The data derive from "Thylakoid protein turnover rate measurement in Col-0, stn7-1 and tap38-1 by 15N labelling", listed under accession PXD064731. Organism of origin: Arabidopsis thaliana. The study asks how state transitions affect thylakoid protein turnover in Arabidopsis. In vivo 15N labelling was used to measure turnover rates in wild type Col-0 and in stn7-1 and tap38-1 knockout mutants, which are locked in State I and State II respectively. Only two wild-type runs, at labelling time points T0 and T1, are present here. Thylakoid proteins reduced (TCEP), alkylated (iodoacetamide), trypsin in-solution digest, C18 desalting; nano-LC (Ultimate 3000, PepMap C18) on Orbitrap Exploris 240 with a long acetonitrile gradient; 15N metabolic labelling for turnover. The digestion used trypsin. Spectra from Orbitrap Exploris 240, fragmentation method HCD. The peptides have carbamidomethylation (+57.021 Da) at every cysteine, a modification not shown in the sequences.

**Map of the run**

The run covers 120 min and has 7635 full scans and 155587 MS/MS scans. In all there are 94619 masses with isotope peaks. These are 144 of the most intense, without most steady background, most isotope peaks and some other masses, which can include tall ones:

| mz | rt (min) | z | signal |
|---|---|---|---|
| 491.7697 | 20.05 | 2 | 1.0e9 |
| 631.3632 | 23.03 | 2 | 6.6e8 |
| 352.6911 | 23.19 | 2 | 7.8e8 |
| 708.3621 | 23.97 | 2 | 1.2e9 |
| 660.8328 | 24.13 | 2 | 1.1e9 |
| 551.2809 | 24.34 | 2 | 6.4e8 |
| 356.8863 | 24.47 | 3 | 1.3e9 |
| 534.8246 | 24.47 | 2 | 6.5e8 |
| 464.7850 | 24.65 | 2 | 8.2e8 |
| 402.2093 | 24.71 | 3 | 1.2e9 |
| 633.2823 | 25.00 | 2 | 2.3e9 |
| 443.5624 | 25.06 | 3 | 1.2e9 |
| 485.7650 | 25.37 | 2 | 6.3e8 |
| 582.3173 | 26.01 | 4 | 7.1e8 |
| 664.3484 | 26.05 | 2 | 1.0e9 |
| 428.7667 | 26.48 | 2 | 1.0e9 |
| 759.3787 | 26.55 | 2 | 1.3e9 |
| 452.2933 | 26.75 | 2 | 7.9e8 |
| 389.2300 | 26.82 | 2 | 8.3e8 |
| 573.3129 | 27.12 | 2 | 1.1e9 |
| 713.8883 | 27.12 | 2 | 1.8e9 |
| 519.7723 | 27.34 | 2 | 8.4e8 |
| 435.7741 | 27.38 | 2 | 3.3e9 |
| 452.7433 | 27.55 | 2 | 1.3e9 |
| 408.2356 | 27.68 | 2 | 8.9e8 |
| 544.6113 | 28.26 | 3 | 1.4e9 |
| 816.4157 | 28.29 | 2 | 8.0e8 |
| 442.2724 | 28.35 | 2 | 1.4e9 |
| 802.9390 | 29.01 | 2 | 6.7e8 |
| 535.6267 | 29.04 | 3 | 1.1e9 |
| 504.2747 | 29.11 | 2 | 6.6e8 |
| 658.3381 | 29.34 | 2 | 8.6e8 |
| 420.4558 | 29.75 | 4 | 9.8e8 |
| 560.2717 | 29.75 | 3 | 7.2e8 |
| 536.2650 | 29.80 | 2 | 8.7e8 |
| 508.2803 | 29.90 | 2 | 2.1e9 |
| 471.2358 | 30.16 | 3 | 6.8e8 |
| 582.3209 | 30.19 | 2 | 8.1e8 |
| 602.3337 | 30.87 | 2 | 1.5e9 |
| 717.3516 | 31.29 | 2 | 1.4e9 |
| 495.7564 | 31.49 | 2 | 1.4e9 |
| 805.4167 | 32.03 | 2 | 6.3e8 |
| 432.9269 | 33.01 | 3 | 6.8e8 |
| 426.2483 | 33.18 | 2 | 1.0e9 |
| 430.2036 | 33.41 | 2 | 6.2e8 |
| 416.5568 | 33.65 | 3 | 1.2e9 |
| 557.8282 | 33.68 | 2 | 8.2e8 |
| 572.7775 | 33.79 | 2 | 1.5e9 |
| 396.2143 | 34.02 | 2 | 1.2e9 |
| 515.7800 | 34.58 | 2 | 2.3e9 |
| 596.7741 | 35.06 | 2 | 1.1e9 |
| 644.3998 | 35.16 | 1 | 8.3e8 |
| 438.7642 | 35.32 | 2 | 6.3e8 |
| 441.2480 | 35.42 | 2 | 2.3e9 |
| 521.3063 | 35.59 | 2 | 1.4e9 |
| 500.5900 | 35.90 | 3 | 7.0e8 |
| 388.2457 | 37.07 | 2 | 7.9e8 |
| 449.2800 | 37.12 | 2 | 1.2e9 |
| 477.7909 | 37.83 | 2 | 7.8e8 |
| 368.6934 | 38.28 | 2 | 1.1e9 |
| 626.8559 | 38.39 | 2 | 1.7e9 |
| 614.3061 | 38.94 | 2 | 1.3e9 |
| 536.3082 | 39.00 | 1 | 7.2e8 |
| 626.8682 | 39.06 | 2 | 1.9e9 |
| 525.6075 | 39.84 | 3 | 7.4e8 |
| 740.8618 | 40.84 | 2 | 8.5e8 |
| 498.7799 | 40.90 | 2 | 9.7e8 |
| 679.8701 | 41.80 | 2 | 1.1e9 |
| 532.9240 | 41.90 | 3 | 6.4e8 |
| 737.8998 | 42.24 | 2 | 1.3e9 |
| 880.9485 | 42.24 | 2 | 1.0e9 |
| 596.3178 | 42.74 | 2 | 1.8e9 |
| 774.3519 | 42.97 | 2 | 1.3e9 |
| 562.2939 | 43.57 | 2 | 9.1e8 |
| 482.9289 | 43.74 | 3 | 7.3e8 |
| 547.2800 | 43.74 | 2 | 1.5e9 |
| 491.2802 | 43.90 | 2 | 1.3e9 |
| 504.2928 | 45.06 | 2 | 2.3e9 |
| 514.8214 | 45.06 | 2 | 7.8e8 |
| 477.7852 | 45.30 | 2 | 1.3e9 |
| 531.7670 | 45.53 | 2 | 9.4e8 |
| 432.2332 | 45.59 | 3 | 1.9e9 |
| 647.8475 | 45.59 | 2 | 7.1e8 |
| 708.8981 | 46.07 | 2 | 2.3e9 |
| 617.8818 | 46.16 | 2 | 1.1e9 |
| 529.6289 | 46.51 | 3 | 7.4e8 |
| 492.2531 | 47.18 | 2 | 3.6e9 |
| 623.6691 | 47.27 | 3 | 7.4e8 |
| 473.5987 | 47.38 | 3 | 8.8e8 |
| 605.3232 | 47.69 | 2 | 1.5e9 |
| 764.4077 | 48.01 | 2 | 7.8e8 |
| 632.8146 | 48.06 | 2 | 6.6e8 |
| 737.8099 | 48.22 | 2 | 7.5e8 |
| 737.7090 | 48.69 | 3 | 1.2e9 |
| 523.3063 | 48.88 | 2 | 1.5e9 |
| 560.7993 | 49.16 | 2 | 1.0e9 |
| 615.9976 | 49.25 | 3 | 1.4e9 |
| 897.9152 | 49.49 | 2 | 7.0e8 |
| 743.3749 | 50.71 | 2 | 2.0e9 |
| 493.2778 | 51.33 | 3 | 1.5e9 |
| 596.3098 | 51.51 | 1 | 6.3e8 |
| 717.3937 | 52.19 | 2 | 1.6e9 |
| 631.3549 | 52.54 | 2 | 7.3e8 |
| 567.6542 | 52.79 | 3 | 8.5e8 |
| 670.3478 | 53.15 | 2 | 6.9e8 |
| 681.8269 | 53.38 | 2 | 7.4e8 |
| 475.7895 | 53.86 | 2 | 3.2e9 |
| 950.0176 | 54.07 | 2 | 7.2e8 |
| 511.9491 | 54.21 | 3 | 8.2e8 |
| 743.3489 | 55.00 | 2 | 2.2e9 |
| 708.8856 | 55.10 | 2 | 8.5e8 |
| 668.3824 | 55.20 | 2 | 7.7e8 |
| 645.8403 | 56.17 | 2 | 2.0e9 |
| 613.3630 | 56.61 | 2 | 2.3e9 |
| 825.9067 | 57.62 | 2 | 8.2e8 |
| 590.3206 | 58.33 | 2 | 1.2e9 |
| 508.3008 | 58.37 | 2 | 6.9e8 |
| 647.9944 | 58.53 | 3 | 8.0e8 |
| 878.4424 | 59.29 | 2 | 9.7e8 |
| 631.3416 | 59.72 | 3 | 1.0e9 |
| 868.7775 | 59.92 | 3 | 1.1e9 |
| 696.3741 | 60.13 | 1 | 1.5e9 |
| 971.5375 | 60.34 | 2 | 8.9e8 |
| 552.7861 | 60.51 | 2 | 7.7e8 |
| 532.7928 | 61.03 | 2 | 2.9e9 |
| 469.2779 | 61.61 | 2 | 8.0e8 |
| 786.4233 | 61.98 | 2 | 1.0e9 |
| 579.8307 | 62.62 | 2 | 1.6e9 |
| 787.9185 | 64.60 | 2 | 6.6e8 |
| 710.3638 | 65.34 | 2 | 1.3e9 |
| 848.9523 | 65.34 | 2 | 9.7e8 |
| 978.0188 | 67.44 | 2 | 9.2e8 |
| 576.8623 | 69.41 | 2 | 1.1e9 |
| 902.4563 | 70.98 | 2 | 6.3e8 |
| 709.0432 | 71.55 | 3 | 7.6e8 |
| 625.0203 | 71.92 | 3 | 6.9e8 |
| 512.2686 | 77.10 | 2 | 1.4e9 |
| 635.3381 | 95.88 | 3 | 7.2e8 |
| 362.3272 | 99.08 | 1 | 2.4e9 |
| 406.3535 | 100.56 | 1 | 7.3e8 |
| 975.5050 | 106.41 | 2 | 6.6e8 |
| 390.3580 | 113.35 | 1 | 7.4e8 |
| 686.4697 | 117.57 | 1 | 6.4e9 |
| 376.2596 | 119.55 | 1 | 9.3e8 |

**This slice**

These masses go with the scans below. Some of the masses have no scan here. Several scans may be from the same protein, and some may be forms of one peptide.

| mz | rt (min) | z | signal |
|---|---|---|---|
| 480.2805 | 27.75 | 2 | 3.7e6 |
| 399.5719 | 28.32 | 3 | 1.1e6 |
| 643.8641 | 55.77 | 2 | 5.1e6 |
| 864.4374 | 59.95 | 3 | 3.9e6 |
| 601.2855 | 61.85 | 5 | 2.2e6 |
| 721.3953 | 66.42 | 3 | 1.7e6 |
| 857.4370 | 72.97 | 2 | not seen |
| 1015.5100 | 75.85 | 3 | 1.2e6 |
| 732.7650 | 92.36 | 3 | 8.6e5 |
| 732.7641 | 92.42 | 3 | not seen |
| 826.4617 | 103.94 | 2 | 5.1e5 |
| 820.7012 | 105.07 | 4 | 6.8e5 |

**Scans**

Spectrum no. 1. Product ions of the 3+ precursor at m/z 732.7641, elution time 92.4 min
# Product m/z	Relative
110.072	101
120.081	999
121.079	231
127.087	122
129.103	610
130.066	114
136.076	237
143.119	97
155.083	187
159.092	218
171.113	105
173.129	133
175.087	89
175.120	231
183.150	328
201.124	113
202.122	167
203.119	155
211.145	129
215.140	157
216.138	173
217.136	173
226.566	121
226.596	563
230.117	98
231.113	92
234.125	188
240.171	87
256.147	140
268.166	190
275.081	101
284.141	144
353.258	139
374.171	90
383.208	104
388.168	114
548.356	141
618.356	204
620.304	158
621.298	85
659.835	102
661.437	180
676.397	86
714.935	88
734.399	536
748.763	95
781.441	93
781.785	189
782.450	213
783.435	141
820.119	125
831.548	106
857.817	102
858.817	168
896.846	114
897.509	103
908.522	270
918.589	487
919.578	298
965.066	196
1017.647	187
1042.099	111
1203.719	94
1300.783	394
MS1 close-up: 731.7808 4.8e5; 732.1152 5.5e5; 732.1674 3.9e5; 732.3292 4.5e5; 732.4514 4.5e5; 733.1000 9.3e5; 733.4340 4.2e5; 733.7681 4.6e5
Proposed sequence: IGPLCGGLKPWVSVALFLIR
Probability correct: 99%
Source protein: [Fructose-bisphosphate aldolase]-lysine N-methyltransferase, chloroplastic (LSMT-L, Q9XI84)
Peak labels:
* 120.081 = immonium F
* 143.119 = a2
* 159.092 = immonium W
* 171.113 = b2
* 175.120 = y1
* 240.171 = a3
* 268.166 = b3
* 275.081 = int(CGG)
* 383.208 = int(PWV)
* 388.168 = int(LCGG)
* 548.356 = y4
* 661.437 = y5
* 714.935 = y12 2+
* 831.548 = y7
* 908.522 = y16 2+
* 918.589 = y8
* 965.066 = y17 2+
* 1017.647 = y9
* 1042.099 = y19 2+
* 1203.719 = y10
* 1300.783 = y11

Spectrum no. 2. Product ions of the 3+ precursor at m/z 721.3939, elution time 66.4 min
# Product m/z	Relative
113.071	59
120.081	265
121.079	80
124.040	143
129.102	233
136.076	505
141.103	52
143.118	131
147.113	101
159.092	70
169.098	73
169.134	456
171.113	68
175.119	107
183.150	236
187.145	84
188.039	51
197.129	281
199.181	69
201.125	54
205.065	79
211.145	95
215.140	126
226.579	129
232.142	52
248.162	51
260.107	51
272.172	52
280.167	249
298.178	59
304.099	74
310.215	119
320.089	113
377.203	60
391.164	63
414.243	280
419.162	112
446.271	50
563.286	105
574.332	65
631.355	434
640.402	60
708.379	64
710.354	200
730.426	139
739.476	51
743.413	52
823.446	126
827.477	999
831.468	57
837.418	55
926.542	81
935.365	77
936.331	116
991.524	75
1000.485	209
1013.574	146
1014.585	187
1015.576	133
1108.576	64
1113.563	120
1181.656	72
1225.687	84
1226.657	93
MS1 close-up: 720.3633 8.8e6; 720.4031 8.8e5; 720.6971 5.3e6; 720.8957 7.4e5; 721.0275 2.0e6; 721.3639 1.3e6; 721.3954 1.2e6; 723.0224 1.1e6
Proposed sequence: LKDLGLVGEQGDIIFWETK picked at isotope +1
Probability correct: 90%
Source protein: [Fructose-bisphosphate aldolase]-lysine N-methyltransferase, chloroplastic (LSMT-L, Q9XI84)
Peak labels:
* 120.081 = immonium F
* 129.102 = y1-H2O
* 147.113 = y1
* 159.092 = immonium W
* 248.162 = y2
* 377.203 = y3
* 563.286 = y4
* 640.402 = b6
* 710.354 = y5
* 739.476 = b7
* 823.446 = y6
* 1108.576 = y9

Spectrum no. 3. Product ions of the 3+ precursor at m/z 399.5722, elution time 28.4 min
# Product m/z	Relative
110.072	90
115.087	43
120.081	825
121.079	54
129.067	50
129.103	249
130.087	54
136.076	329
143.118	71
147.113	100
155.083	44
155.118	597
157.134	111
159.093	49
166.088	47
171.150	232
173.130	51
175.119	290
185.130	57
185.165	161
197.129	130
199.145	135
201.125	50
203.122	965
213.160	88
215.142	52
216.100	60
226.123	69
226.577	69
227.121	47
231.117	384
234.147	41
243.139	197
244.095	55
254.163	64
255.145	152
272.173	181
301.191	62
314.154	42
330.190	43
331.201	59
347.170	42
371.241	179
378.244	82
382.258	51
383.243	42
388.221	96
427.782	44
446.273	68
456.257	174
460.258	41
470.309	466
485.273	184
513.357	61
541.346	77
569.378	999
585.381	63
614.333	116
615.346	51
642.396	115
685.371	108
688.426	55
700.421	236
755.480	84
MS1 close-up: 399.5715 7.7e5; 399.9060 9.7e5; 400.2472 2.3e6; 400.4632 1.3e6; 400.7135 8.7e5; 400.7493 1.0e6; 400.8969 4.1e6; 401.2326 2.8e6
Proposed sequence: NEVVLEIPKR
Probability correct: 85%
Alternative assignments: NEVVLEIKPR (confidence 5%)
The peaks leave doubt about the order of one residue pair.
Source protein: [Fructose-bisphosphate aldolase]-lysine N-methyltransferase, chloroplastic (LSMT-L, Q9XI84)
Peak labels under the best match:
* 175.119 = y1
* 216.100 = a2
* 244.095 = b2
* 378.244 = y6 2+
* 382.258 = y3-H2O
* 383.243 = y3-NH3
* 427.782 = y7 2+
* 513.357 = y4
* 642.396 = y5
* 755.480 = y6
Probable second peptide in the scan: VMVVVPR (2+, m/z 400.25): b2 231.117, y2 272.173, y3 371.241, y4 470.309, y5 569.378, y6 700.421

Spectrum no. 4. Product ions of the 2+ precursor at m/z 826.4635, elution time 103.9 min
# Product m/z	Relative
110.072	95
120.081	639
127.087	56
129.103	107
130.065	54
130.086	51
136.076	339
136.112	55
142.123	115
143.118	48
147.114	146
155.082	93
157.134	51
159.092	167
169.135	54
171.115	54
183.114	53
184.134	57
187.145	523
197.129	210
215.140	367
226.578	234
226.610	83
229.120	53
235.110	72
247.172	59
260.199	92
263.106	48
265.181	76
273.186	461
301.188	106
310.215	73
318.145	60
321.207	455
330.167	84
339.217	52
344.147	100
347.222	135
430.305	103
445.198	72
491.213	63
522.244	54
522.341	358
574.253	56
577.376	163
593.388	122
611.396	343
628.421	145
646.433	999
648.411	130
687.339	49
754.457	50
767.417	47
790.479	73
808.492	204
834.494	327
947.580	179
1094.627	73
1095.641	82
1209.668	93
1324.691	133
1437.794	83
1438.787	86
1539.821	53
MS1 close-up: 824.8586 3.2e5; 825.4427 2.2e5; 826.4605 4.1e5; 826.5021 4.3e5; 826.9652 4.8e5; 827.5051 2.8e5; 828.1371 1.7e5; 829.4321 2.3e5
Proposed sequence: ITLDDFIWAFGILK
Probability correct: 99%
Source protein: [Fructose-bisphosphate aldolase]-lysine N-methyltransferase, chloroplastic (LSMT-L, Q9XI84)
Peak labels:
* 120.081 = immonium F
* 129.103 = y1-H2O
* 130.086 = y1-NH3
* 147.114 = y1
* 159.092 = immonium W
* 187.145 = a2
* 197.129 = b2-H2O
* 215.140 = b2
* 260.199 = y2
* 310.215 = b3-H2O
* 330.167 = int(TLD)
* 344.147 = int(LDD)
* 430.305 = y4
* 445.198 = int(TLDD)
* 491.213 = int(LDDF)
* 577.376 = y5
* 648.411 = y6
* 687.339 = b6-H2O
* 834.494 = y7
* 947.580 = y8
* 1094.627 = y9
* 1209.668 = y10
* 1324.691 = y11
* 1437.794 = y12
* 1438.787 = y12 iso1

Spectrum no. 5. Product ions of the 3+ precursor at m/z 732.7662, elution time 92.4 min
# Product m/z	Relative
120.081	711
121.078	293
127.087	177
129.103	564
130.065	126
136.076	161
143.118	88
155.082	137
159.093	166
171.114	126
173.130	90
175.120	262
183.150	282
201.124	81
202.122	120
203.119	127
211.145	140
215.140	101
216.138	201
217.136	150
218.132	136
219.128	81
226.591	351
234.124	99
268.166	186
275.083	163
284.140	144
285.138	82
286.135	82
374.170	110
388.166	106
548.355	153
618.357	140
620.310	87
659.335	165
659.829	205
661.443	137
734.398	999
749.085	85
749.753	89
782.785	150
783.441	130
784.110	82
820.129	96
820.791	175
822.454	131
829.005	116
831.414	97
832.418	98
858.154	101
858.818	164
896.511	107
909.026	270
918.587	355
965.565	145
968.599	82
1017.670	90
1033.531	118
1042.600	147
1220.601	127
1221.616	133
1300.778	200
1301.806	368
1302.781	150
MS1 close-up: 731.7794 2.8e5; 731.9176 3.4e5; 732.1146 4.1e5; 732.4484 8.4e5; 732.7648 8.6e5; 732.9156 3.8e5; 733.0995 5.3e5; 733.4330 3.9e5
The same precursor as scan 1 and at about the same time. Recurring here: scan 1's b2, b3, y1, y4, y5, y8 and y11.
Proposed sequence: IGPLCGGLKPWVSVALFLIR
Probability correct: 90%
Source protein: [Fructose-bisphosphate aldolase]-lysine N-methyltransferase, chloroplastic (LSMT-L, Q9XI84)
Peak labels:
* 120.081 = immonium F
* 143.118 = a2
* 159.093 = immonium W
* 171.114 = b2
* 175.120 = y1
* 268.166 = b3
* 275.083 = int(CGG)
* 388.166 = int(LCGG)
* 548.355 = y4
* 661.443 = y5
* 896.511 = b9
* 918.587 = y8
* 1300.778 = y11

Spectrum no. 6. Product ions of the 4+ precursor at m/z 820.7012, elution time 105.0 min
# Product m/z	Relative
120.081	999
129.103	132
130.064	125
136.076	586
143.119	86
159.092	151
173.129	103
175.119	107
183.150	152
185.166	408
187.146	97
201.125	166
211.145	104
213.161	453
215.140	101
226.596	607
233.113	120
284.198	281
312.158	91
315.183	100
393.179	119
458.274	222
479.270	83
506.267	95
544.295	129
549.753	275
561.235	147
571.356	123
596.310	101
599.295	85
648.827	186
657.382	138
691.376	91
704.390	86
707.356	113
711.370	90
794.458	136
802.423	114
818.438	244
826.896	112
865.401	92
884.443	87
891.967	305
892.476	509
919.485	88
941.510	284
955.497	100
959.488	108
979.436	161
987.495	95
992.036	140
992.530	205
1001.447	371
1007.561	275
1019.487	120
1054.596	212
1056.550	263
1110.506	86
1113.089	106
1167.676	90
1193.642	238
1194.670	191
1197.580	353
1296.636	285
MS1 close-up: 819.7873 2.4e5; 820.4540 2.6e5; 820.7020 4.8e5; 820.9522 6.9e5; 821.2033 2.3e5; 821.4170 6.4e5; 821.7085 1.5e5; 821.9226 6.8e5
Proposed sequence: LVALGGPDAFLLESIFNNTIWGHLELPVSR picked at isotope +1
Probability correct: 90%
Source protein: [Fructose-bisphosphate aldolase]-lysine N-methyltransferase, chloroplastic (LSMT-L, Q9XI84)
Peak labels:
* 120.081 = immonium F
* 159.092 = immonium W
* 173.129 = int(SI-CO)
* 175.119 = y1
* 183.150 = int(LP-CO)
* 185.166 = a2
* 187.146 = int(TI-CO)
* 201.125 = int(SI)
* 211.145 = int(LP)
* 213.161 = b2
* 215.140 = int(TI)
* 284.198 = b3
* 458.274 = y4
* 571.356 = y5
* 704.390 = y12 2+
* 818.438 = y14 2+
* 891.967 = y15 2+
* 892.476 = y15 2+ iso1
* 941.510 = b10
* 992.036 = y17 2+
* 992.530 = y17 2+ iso1
* 1007.561 = y9
* 1054.596 = b11
* 1056.550 = y18 2+
* 1113.089 = y19 2+
* 1167.676 = b12
* 1193.642 = y10

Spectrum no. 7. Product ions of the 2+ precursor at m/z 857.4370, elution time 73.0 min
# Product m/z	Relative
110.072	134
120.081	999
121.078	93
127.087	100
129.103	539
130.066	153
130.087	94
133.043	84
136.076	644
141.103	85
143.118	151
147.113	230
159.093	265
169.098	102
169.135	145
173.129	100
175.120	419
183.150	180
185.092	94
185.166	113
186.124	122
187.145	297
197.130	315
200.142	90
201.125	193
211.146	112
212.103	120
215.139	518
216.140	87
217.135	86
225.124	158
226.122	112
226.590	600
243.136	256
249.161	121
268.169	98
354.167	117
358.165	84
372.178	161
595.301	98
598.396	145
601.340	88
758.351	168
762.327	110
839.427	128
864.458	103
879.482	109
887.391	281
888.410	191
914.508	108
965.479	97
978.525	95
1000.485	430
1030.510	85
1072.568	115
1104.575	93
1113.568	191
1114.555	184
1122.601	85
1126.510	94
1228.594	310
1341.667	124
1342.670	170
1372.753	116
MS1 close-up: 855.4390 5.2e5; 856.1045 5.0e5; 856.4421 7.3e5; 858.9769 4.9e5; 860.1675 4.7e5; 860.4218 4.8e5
Proposed sequence: ELELDILEYYQER picked at isotope +1
Probability correct: 90%
Source protein: [Fructose-bisphosphate aldolase]-lysine N-methyltransferase, chloroplastic (LSMT-L, Q9XI84)
Peak labels:
* 136.076 = immonium Y
* 175.120 = y1
* 215.139 = a2
* 225.124 = b2-H2O
* 243.136 = b2
* 354.167 = b3-H2O
* 358.165 = int(ELD)
* 372.178 = b3
* 758.351 = y5
* 887.391 = y6
* 1000.485 = y7
* 1113.568 = y8
* 1228.594 = y9
* 1341.667 = y10
* 1342.670 = y10 iso1

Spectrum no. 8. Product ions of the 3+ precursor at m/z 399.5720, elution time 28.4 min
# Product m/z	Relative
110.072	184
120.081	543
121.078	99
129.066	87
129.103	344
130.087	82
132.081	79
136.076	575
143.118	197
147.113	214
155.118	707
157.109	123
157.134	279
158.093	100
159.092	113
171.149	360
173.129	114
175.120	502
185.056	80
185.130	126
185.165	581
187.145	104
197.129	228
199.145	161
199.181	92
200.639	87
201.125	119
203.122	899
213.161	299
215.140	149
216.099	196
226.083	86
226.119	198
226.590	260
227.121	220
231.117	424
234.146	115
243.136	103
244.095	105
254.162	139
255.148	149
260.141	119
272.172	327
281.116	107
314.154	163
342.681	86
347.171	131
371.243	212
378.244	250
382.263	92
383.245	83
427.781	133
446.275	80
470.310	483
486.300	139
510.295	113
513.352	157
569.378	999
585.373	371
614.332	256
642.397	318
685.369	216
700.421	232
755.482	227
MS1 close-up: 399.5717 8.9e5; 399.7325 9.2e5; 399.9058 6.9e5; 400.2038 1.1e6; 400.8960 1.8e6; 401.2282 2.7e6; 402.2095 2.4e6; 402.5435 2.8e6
Same precursor as scan 3 and at about the same time. Shared peaks include that scan's b2, y1, y4, y5, y6, y6 2+ and y7 2+.
Proposed sequence: NEVVLEIPKR
Probability correct: 99%
Source protein: [Fructose-bisphosphate aldolase]-lysine N-methyltransferase, chloroplastic (LSMT-L, Q9XI84)
Peak labels:
* 157.109 = y1-H2O
* 158.093 = y1-NH3
* 175.120 = y1
* 200.639 = y3 2+
* 216.099 = a2
* 226.083 = b2-H2O
* 244.095 = b2
* 378.244 = y6 2+
* 383.245 = y3-NH3
* 427.781 = y7 2+
* 513.352 = y4
* 642.397 = y5
* 755.482 = y6
Probable second peptide in the scan: VMVVVPR (2+, m/z 400.25): b2 231.117, y2 272.172, y3 371.243, y4 470.310, y5 569.378, y6 700.421

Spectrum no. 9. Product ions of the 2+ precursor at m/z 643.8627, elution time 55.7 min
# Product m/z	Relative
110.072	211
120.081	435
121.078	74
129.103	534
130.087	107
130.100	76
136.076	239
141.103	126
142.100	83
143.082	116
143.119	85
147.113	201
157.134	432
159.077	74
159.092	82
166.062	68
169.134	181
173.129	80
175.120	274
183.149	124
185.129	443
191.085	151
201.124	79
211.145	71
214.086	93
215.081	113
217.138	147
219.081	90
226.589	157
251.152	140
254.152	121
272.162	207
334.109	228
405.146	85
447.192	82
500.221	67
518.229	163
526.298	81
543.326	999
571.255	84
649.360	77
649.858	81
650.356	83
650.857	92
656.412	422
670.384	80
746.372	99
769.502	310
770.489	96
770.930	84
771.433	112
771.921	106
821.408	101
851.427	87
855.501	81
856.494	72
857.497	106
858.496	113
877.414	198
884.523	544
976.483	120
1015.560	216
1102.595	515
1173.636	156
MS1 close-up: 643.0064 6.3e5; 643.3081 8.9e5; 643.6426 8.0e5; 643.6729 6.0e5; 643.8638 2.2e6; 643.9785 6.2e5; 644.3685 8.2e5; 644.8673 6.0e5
Proposed sequence: IASMDIIPASLR
Probability correct: 99%
Source protein: DNA gyrase subunit A, chloroplastic/mitochondrial (GYRA, Q9CAF6)
Peak labels:
* 157.134 = a2
* 159.077 = int(AS)
* 173.129 = int(SL-CO)
* 175.120 = y1
* 183.149 = int(IP-CO)
* 185.129 = b2
* 191.085 = int(SM-CO)
* 201.124 = int(SL)
* 211.145 = int(IP)
* 219.081 = int(SM)
* 254.152 = b3-H2O
* 272.162 = b3
* 334.109 = int(SMD)
* 405.146 = int(ASMD)
* 447.192 = int(SMDI)
* 500.221 = b5-H2O
* 518.229 = b5
* 526.298 = y5-NH3
* 543.326 = y5
* 656.412 = y6
* 769.502 = y7
* 884.523 = y8
* 1015.560 = y9
* 1102.595 = y10
* 1173.636 = y11

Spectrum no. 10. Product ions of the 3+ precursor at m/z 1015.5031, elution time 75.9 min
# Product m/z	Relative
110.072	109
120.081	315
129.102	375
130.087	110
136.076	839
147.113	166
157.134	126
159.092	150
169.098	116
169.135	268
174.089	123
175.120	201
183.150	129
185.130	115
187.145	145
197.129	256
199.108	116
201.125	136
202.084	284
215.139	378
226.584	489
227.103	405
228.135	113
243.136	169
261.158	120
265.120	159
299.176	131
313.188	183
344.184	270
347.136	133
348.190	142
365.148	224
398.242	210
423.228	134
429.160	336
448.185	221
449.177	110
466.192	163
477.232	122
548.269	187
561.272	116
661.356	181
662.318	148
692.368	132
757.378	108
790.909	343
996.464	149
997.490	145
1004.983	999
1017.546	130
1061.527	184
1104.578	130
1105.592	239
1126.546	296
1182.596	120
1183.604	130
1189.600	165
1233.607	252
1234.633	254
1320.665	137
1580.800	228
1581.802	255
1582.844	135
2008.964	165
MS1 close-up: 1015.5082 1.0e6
Proposed sequence: NSYTLTIEIPESDPFFGDKLDIAESNK picked at isotope +1
Probability correct: 99%
Source protein: [Fructose-bisphosphate aldolase]-lysine N-methyltransferase, chloroplastic (LSMT-L, Q9XI84)
Peak labels:
* 120.081 = immonium F
* 129.102 = y1-H2O
* 130.087 = y1-NH3
* 136.076 = immonium Y
* 147.113 = y1
* 157.134 = int(IA-CO)
* 174.089 = a2
* 185.130 = int(IA)
* 187.145 = int(TL-CO)
* 197.129 = int(TL-H2O)
* 199.108 = int(PE-CO)
* 202.084 = b2
* 215.139 = int(TL)
* 227.103 = int(PE)
* 243.136 = int(IE)
* 261.158 = y2
* 265.120 = int(YT)
* 344.184 = int(TIE)
* 347.136 = b3-H2O
* 348.190 = y3
* 365.148 = b3
* 448.185 = b4-H2O
* 449.177 = b4-NH3
* 466.192 = b4
* 477.232 = y4
* 548.269 = y5
* 561.272 = b5-H2O
* 661.356 = y6
* 662.318 = b6-H2O
* 790.909 = y14 2+
* 996.464 = y18-NH3 2+
* 1004.983 = y18 2+
* 1017.546 = y9
* 1061.527 = y19 2+
* 1182.596 = y21 2+
* 1189.600 = y11
* 1580.800 = y14
* 1581.802 = y14 iso1
* 2008.964 = y18

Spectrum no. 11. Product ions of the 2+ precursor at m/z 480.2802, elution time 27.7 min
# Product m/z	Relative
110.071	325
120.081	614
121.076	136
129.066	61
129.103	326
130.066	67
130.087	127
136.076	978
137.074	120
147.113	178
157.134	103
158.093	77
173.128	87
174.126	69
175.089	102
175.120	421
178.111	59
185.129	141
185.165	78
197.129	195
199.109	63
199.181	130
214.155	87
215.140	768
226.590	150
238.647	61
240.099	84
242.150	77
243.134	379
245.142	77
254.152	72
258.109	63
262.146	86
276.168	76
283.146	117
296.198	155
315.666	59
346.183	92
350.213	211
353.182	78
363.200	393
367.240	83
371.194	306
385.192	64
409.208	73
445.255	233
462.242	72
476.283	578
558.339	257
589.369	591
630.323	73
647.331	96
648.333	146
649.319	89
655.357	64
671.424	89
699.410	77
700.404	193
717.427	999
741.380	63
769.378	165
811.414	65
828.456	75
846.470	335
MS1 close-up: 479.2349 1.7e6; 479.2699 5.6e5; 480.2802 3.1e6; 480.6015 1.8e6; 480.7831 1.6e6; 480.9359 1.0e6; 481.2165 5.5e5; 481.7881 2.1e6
Proposed sequence: LEQLLSTR
Probability correct: 99%
Source protein: DNA gyrase subunit A, chloroplastic/mitochondrial (GYRA, Q9CAF6)
Peak labels:
* 158.093 = y1-NH3
* 175.120 = y1
* 214.155 = int(QL-CO)
* 215.140 = a2
* 238.647 = y4 2+
* 240.099 = int(EQ-H2O)
* 242.150 = int(QL)
* 243.134 = b2
* 258.109 = int(EQ)
* 276.168 = y2
* 350.213 = y6-H2O 2+
* 353.182 = b3-H2O
* 363.200 = y3
* 371.194 = b3
* 476.283 = y4
* 589.369 = y5
* 700.404 = y6-NH3
* 717.427 = y6
* 828.456 = y7-H2O
* 846.470 = y7

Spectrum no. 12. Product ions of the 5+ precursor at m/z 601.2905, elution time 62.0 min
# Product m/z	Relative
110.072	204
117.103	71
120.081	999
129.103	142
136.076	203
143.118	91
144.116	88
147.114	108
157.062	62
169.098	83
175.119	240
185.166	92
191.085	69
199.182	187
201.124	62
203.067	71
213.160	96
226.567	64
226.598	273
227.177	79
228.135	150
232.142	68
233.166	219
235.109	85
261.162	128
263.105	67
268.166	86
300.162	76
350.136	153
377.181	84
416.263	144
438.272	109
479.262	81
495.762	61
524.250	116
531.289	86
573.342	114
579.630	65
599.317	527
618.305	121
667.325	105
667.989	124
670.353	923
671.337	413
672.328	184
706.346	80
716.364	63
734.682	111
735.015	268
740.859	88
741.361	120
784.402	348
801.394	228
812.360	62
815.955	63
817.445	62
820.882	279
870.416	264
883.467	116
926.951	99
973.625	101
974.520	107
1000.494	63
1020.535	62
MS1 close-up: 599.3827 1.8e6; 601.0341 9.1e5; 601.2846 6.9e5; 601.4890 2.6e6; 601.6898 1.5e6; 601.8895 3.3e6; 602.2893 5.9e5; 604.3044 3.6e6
Proposed sequence: LRVDDAMSDFLVCHAHDHVLFFSDR
Probability correct: 99%
Source protein: DNA gyrase subunit A, chloroplastic/mitochondrial (GYRA, Q9CAF6)
Peak labels:
* 110.072 = immonium H
* 120.081 = immonium F
* 175.119 = y1
* 185.166 = int(LV-CO)
* 203.067 = int(SD)
* 213.160 = int(LV)
* 233.166 = int(FL-CO)
* 235.109 = int(FS)
* 261.162 = int(FL)
* 263.105 = int(DF)
* 300.162 = b5 2+
* 350.136 = int(SDF)
* 377.181 = y3
* 524.250 = y4
* 599.317 = b5
* 618.305 = y15 3+
* 667.325 = y16 3+
* 670.353 = b6
* 672.328 = y11 2+
* 734.682 = y18 3+
* 735.015 = y18 3+ iso1
* 740.859 = y12 2+
* 741.361 = y12 2+ iso1
* 784.402 = y6
* 801.394 = b7
* 812.360 = y13-NH3 2+
* 820.882 = y13 2+
* 870.416 = y14 2+
* 883.467 = y7
* 926.951 = y15 2+
* 1000.494 = y16 2+
* 1020.535 = y8

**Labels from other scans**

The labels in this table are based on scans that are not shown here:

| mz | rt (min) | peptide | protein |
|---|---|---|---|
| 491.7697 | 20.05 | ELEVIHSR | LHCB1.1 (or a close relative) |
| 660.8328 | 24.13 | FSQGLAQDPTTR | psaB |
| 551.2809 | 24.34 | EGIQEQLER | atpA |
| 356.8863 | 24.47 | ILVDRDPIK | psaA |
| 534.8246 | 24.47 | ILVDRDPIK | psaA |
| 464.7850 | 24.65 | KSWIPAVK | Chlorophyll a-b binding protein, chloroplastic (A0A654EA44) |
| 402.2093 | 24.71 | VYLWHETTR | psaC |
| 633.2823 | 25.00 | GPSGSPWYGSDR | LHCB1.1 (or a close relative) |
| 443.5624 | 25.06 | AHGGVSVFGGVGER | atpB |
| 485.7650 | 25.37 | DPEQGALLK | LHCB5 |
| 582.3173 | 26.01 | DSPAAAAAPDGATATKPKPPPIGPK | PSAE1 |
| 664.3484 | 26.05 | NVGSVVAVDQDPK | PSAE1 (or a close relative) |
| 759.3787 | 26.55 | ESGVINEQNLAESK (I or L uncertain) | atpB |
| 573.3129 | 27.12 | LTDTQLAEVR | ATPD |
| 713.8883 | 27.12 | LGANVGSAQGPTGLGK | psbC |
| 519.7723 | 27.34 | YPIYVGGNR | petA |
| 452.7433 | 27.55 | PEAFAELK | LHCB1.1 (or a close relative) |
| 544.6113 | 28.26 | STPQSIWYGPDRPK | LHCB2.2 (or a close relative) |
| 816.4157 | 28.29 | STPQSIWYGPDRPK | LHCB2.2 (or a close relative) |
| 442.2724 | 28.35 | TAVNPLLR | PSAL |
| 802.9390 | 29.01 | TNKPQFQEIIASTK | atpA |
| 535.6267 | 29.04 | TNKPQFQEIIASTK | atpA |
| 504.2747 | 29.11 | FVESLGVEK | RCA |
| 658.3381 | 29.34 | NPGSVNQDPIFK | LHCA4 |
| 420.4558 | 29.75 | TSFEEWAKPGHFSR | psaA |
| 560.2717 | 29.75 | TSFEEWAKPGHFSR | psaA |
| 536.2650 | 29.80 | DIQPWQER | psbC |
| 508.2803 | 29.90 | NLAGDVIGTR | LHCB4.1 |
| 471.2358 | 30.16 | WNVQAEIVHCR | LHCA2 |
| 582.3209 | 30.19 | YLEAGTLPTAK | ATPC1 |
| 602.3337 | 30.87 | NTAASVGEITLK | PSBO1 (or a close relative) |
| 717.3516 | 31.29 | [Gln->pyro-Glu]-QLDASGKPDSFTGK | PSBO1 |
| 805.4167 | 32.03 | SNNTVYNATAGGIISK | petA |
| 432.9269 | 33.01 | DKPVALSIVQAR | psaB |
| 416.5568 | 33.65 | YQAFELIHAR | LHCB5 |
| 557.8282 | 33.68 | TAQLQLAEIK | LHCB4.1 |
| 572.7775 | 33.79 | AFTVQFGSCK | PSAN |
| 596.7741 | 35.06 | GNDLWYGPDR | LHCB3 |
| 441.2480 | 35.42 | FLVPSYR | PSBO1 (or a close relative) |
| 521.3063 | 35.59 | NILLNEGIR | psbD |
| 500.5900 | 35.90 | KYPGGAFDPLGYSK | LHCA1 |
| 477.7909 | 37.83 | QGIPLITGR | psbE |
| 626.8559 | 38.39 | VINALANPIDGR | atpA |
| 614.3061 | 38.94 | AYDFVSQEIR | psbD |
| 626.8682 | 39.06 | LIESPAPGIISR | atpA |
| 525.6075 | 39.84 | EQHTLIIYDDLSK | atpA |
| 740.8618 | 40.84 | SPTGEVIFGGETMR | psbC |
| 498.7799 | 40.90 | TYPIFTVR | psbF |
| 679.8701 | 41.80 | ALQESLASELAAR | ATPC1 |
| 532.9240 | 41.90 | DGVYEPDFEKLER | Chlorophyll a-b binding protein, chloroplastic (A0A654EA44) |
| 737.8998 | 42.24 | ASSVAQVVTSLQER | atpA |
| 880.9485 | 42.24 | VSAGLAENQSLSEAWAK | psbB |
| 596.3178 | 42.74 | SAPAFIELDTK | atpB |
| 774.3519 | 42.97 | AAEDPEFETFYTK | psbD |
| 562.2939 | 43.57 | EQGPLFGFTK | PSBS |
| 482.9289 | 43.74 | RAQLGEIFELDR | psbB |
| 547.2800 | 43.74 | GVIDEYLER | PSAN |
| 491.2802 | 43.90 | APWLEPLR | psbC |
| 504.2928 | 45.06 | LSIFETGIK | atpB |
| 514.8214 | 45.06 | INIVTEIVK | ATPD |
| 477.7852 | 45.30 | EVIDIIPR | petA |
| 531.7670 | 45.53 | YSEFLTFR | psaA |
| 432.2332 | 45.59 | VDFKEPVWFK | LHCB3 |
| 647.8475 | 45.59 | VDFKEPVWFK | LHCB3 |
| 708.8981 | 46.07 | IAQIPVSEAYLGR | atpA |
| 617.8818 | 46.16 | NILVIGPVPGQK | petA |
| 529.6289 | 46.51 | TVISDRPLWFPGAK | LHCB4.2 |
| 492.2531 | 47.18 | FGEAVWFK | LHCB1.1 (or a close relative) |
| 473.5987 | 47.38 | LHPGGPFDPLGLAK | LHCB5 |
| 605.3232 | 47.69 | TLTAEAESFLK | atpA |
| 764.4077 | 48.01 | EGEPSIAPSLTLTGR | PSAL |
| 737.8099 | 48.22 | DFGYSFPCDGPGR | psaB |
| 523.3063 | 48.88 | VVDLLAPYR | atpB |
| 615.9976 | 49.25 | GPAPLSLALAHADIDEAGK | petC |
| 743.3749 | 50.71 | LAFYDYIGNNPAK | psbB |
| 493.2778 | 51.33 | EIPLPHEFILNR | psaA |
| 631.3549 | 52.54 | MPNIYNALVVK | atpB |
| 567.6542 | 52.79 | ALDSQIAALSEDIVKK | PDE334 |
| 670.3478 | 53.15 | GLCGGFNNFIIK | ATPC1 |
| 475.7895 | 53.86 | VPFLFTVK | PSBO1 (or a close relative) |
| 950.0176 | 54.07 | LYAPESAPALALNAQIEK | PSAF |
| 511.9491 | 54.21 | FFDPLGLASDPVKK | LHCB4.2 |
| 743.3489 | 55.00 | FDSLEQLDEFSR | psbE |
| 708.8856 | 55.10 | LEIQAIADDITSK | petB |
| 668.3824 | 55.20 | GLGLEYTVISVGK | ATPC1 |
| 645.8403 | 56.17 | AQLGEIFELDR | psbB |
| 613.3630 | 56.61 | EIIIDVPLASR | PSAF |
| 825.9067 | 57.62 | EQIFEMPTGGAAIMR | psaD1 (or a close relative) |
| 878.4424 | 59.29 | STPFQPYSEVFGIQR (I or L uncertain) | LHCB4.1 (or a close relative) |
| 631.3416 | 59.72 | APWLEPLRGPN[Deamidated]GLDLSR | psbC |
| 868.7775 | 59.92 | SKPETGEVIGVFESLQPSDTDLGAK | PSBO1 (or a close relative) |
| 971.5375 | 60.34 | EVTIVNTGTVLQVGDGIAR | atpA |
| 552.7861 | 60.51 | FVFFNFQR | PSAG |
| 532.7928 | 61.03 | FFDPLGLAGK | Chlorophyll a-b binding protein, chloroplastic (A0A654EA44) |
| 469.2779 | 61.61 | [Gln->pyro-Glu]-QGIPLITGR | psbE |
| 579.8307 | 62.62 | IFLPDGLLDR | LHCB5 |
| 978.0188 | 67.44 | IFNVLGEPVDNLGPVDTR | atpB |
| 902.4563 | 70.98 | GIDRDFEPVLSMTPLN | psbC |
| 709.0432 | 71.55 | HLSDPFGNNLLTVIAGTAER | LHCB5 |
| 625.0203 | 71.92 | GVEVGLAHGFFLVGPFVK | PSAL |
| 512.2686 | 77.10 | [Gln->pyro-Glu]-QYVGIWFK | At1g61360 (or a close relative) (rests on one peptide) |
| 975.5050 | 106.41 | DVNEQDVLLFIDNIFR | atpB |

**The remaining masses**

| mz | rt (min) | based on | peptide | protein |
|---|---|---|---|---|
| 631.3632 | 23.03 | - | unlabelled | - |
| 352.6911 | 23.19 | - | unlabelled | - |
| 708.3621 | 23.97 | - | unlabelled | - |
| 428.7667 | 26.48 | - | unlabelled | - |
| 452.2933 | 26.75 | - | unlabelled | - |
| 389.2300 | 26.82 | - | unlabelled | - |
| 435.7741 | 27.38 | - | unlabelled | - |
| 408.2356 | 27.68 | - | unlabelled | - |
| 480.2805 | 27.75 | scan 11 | LEQLLSTR | GYRA |
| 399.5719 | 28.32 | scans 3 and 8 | NEVVLEIPKR | LSMT-L |
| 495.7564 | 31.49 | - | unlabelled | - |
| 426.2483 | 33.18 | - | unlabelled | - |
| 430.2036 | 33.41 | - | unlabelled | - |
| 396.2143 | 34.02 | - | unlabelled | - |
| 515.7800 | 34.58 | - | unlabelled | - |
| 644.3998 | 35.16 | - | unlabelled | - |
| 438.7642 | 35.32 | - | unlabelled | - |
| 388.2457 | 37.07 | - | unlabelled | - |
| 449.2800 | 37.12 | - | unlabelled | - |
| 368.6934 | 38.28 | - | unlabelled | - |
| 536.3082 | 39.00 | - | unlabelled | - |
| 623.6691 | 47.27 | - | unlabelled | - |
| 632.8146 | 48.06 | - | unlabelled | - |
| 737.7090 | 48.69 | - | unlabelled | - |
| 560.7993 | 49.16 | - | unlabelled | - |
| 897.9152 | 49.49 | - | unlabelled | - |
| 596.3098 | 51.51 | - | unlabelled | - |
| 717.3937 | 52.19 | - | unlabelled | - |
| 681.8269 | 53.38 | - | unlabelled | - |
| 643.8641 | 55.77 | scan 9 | IASMDIIPASLR | GYRA |
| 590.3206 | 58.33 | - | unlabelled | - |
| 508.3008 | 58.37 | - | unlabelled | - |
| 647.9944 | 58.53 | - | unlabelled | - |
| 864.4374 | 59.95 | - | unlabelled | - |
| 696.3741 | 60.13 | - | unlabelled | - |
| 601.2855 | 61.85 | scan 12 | LRVDDAMSDFLVCHAHDHVLFFSDR | GYRA |
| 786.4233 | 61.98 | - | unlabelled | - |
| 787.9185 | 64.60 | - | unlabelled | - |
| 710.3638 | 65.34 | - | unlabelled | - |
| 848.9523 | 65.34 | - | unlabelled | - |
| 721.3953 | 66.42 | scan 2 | LKDLGLVGEQGDIIFWETK picked at isotope +1 | LSMT-L |
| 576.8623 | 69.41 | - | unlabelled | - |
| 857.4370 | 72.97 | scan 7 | ELELDILEYYQER picked at isotope +1 | LSMT-L |
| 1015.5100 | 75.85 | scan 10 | NSYTLTIEIPESDPFFGDKLDIAESNK picked at isotope +1 | LSMT-L |
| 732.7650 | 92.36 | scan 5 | IGPLCGGLKPWVSVALFLIR | LSMT-L |
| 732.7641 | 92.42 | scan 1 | IGPLCGGLKPWVSVALFLIR | LSMT-L |
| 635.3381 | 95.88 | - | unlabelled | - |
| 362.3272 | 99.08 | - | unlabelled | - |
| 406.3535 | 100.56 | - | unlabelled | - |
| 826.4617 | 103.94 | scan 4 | ITLDDFIWAFGILK | LSMT-L |
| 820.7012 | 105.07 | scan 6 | LVALGGPDAFLLESIFNNTIWGHLELPVSR picked at isotope +1 | LSMT-L |
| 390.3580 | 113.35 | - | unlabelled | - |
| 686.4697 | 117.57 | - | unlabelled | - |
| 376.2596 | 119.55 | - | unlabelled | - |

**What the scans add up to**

- Scans 1, 2, 3, 4, 5, 6, 7, 8 and 10: 7 peptides of [Fructose-bisphosphate aldolase]-lysine N-methyltransferase, chloroplastic (LSMT-L, Q9XI84). These scans cover residues 88-97, 110-129, 202-215, 304-330, 355-384, 450-462 and 464-482 of its 482 residues.
- Scans 9, 11 and 12: 3 peptides of DNA gyrase subunit A, chloroplastic/mitochondrial (GYRA, Q9CAF6). These scans cover residues 549-556, 634-658 and 794-805 of its 950 residues.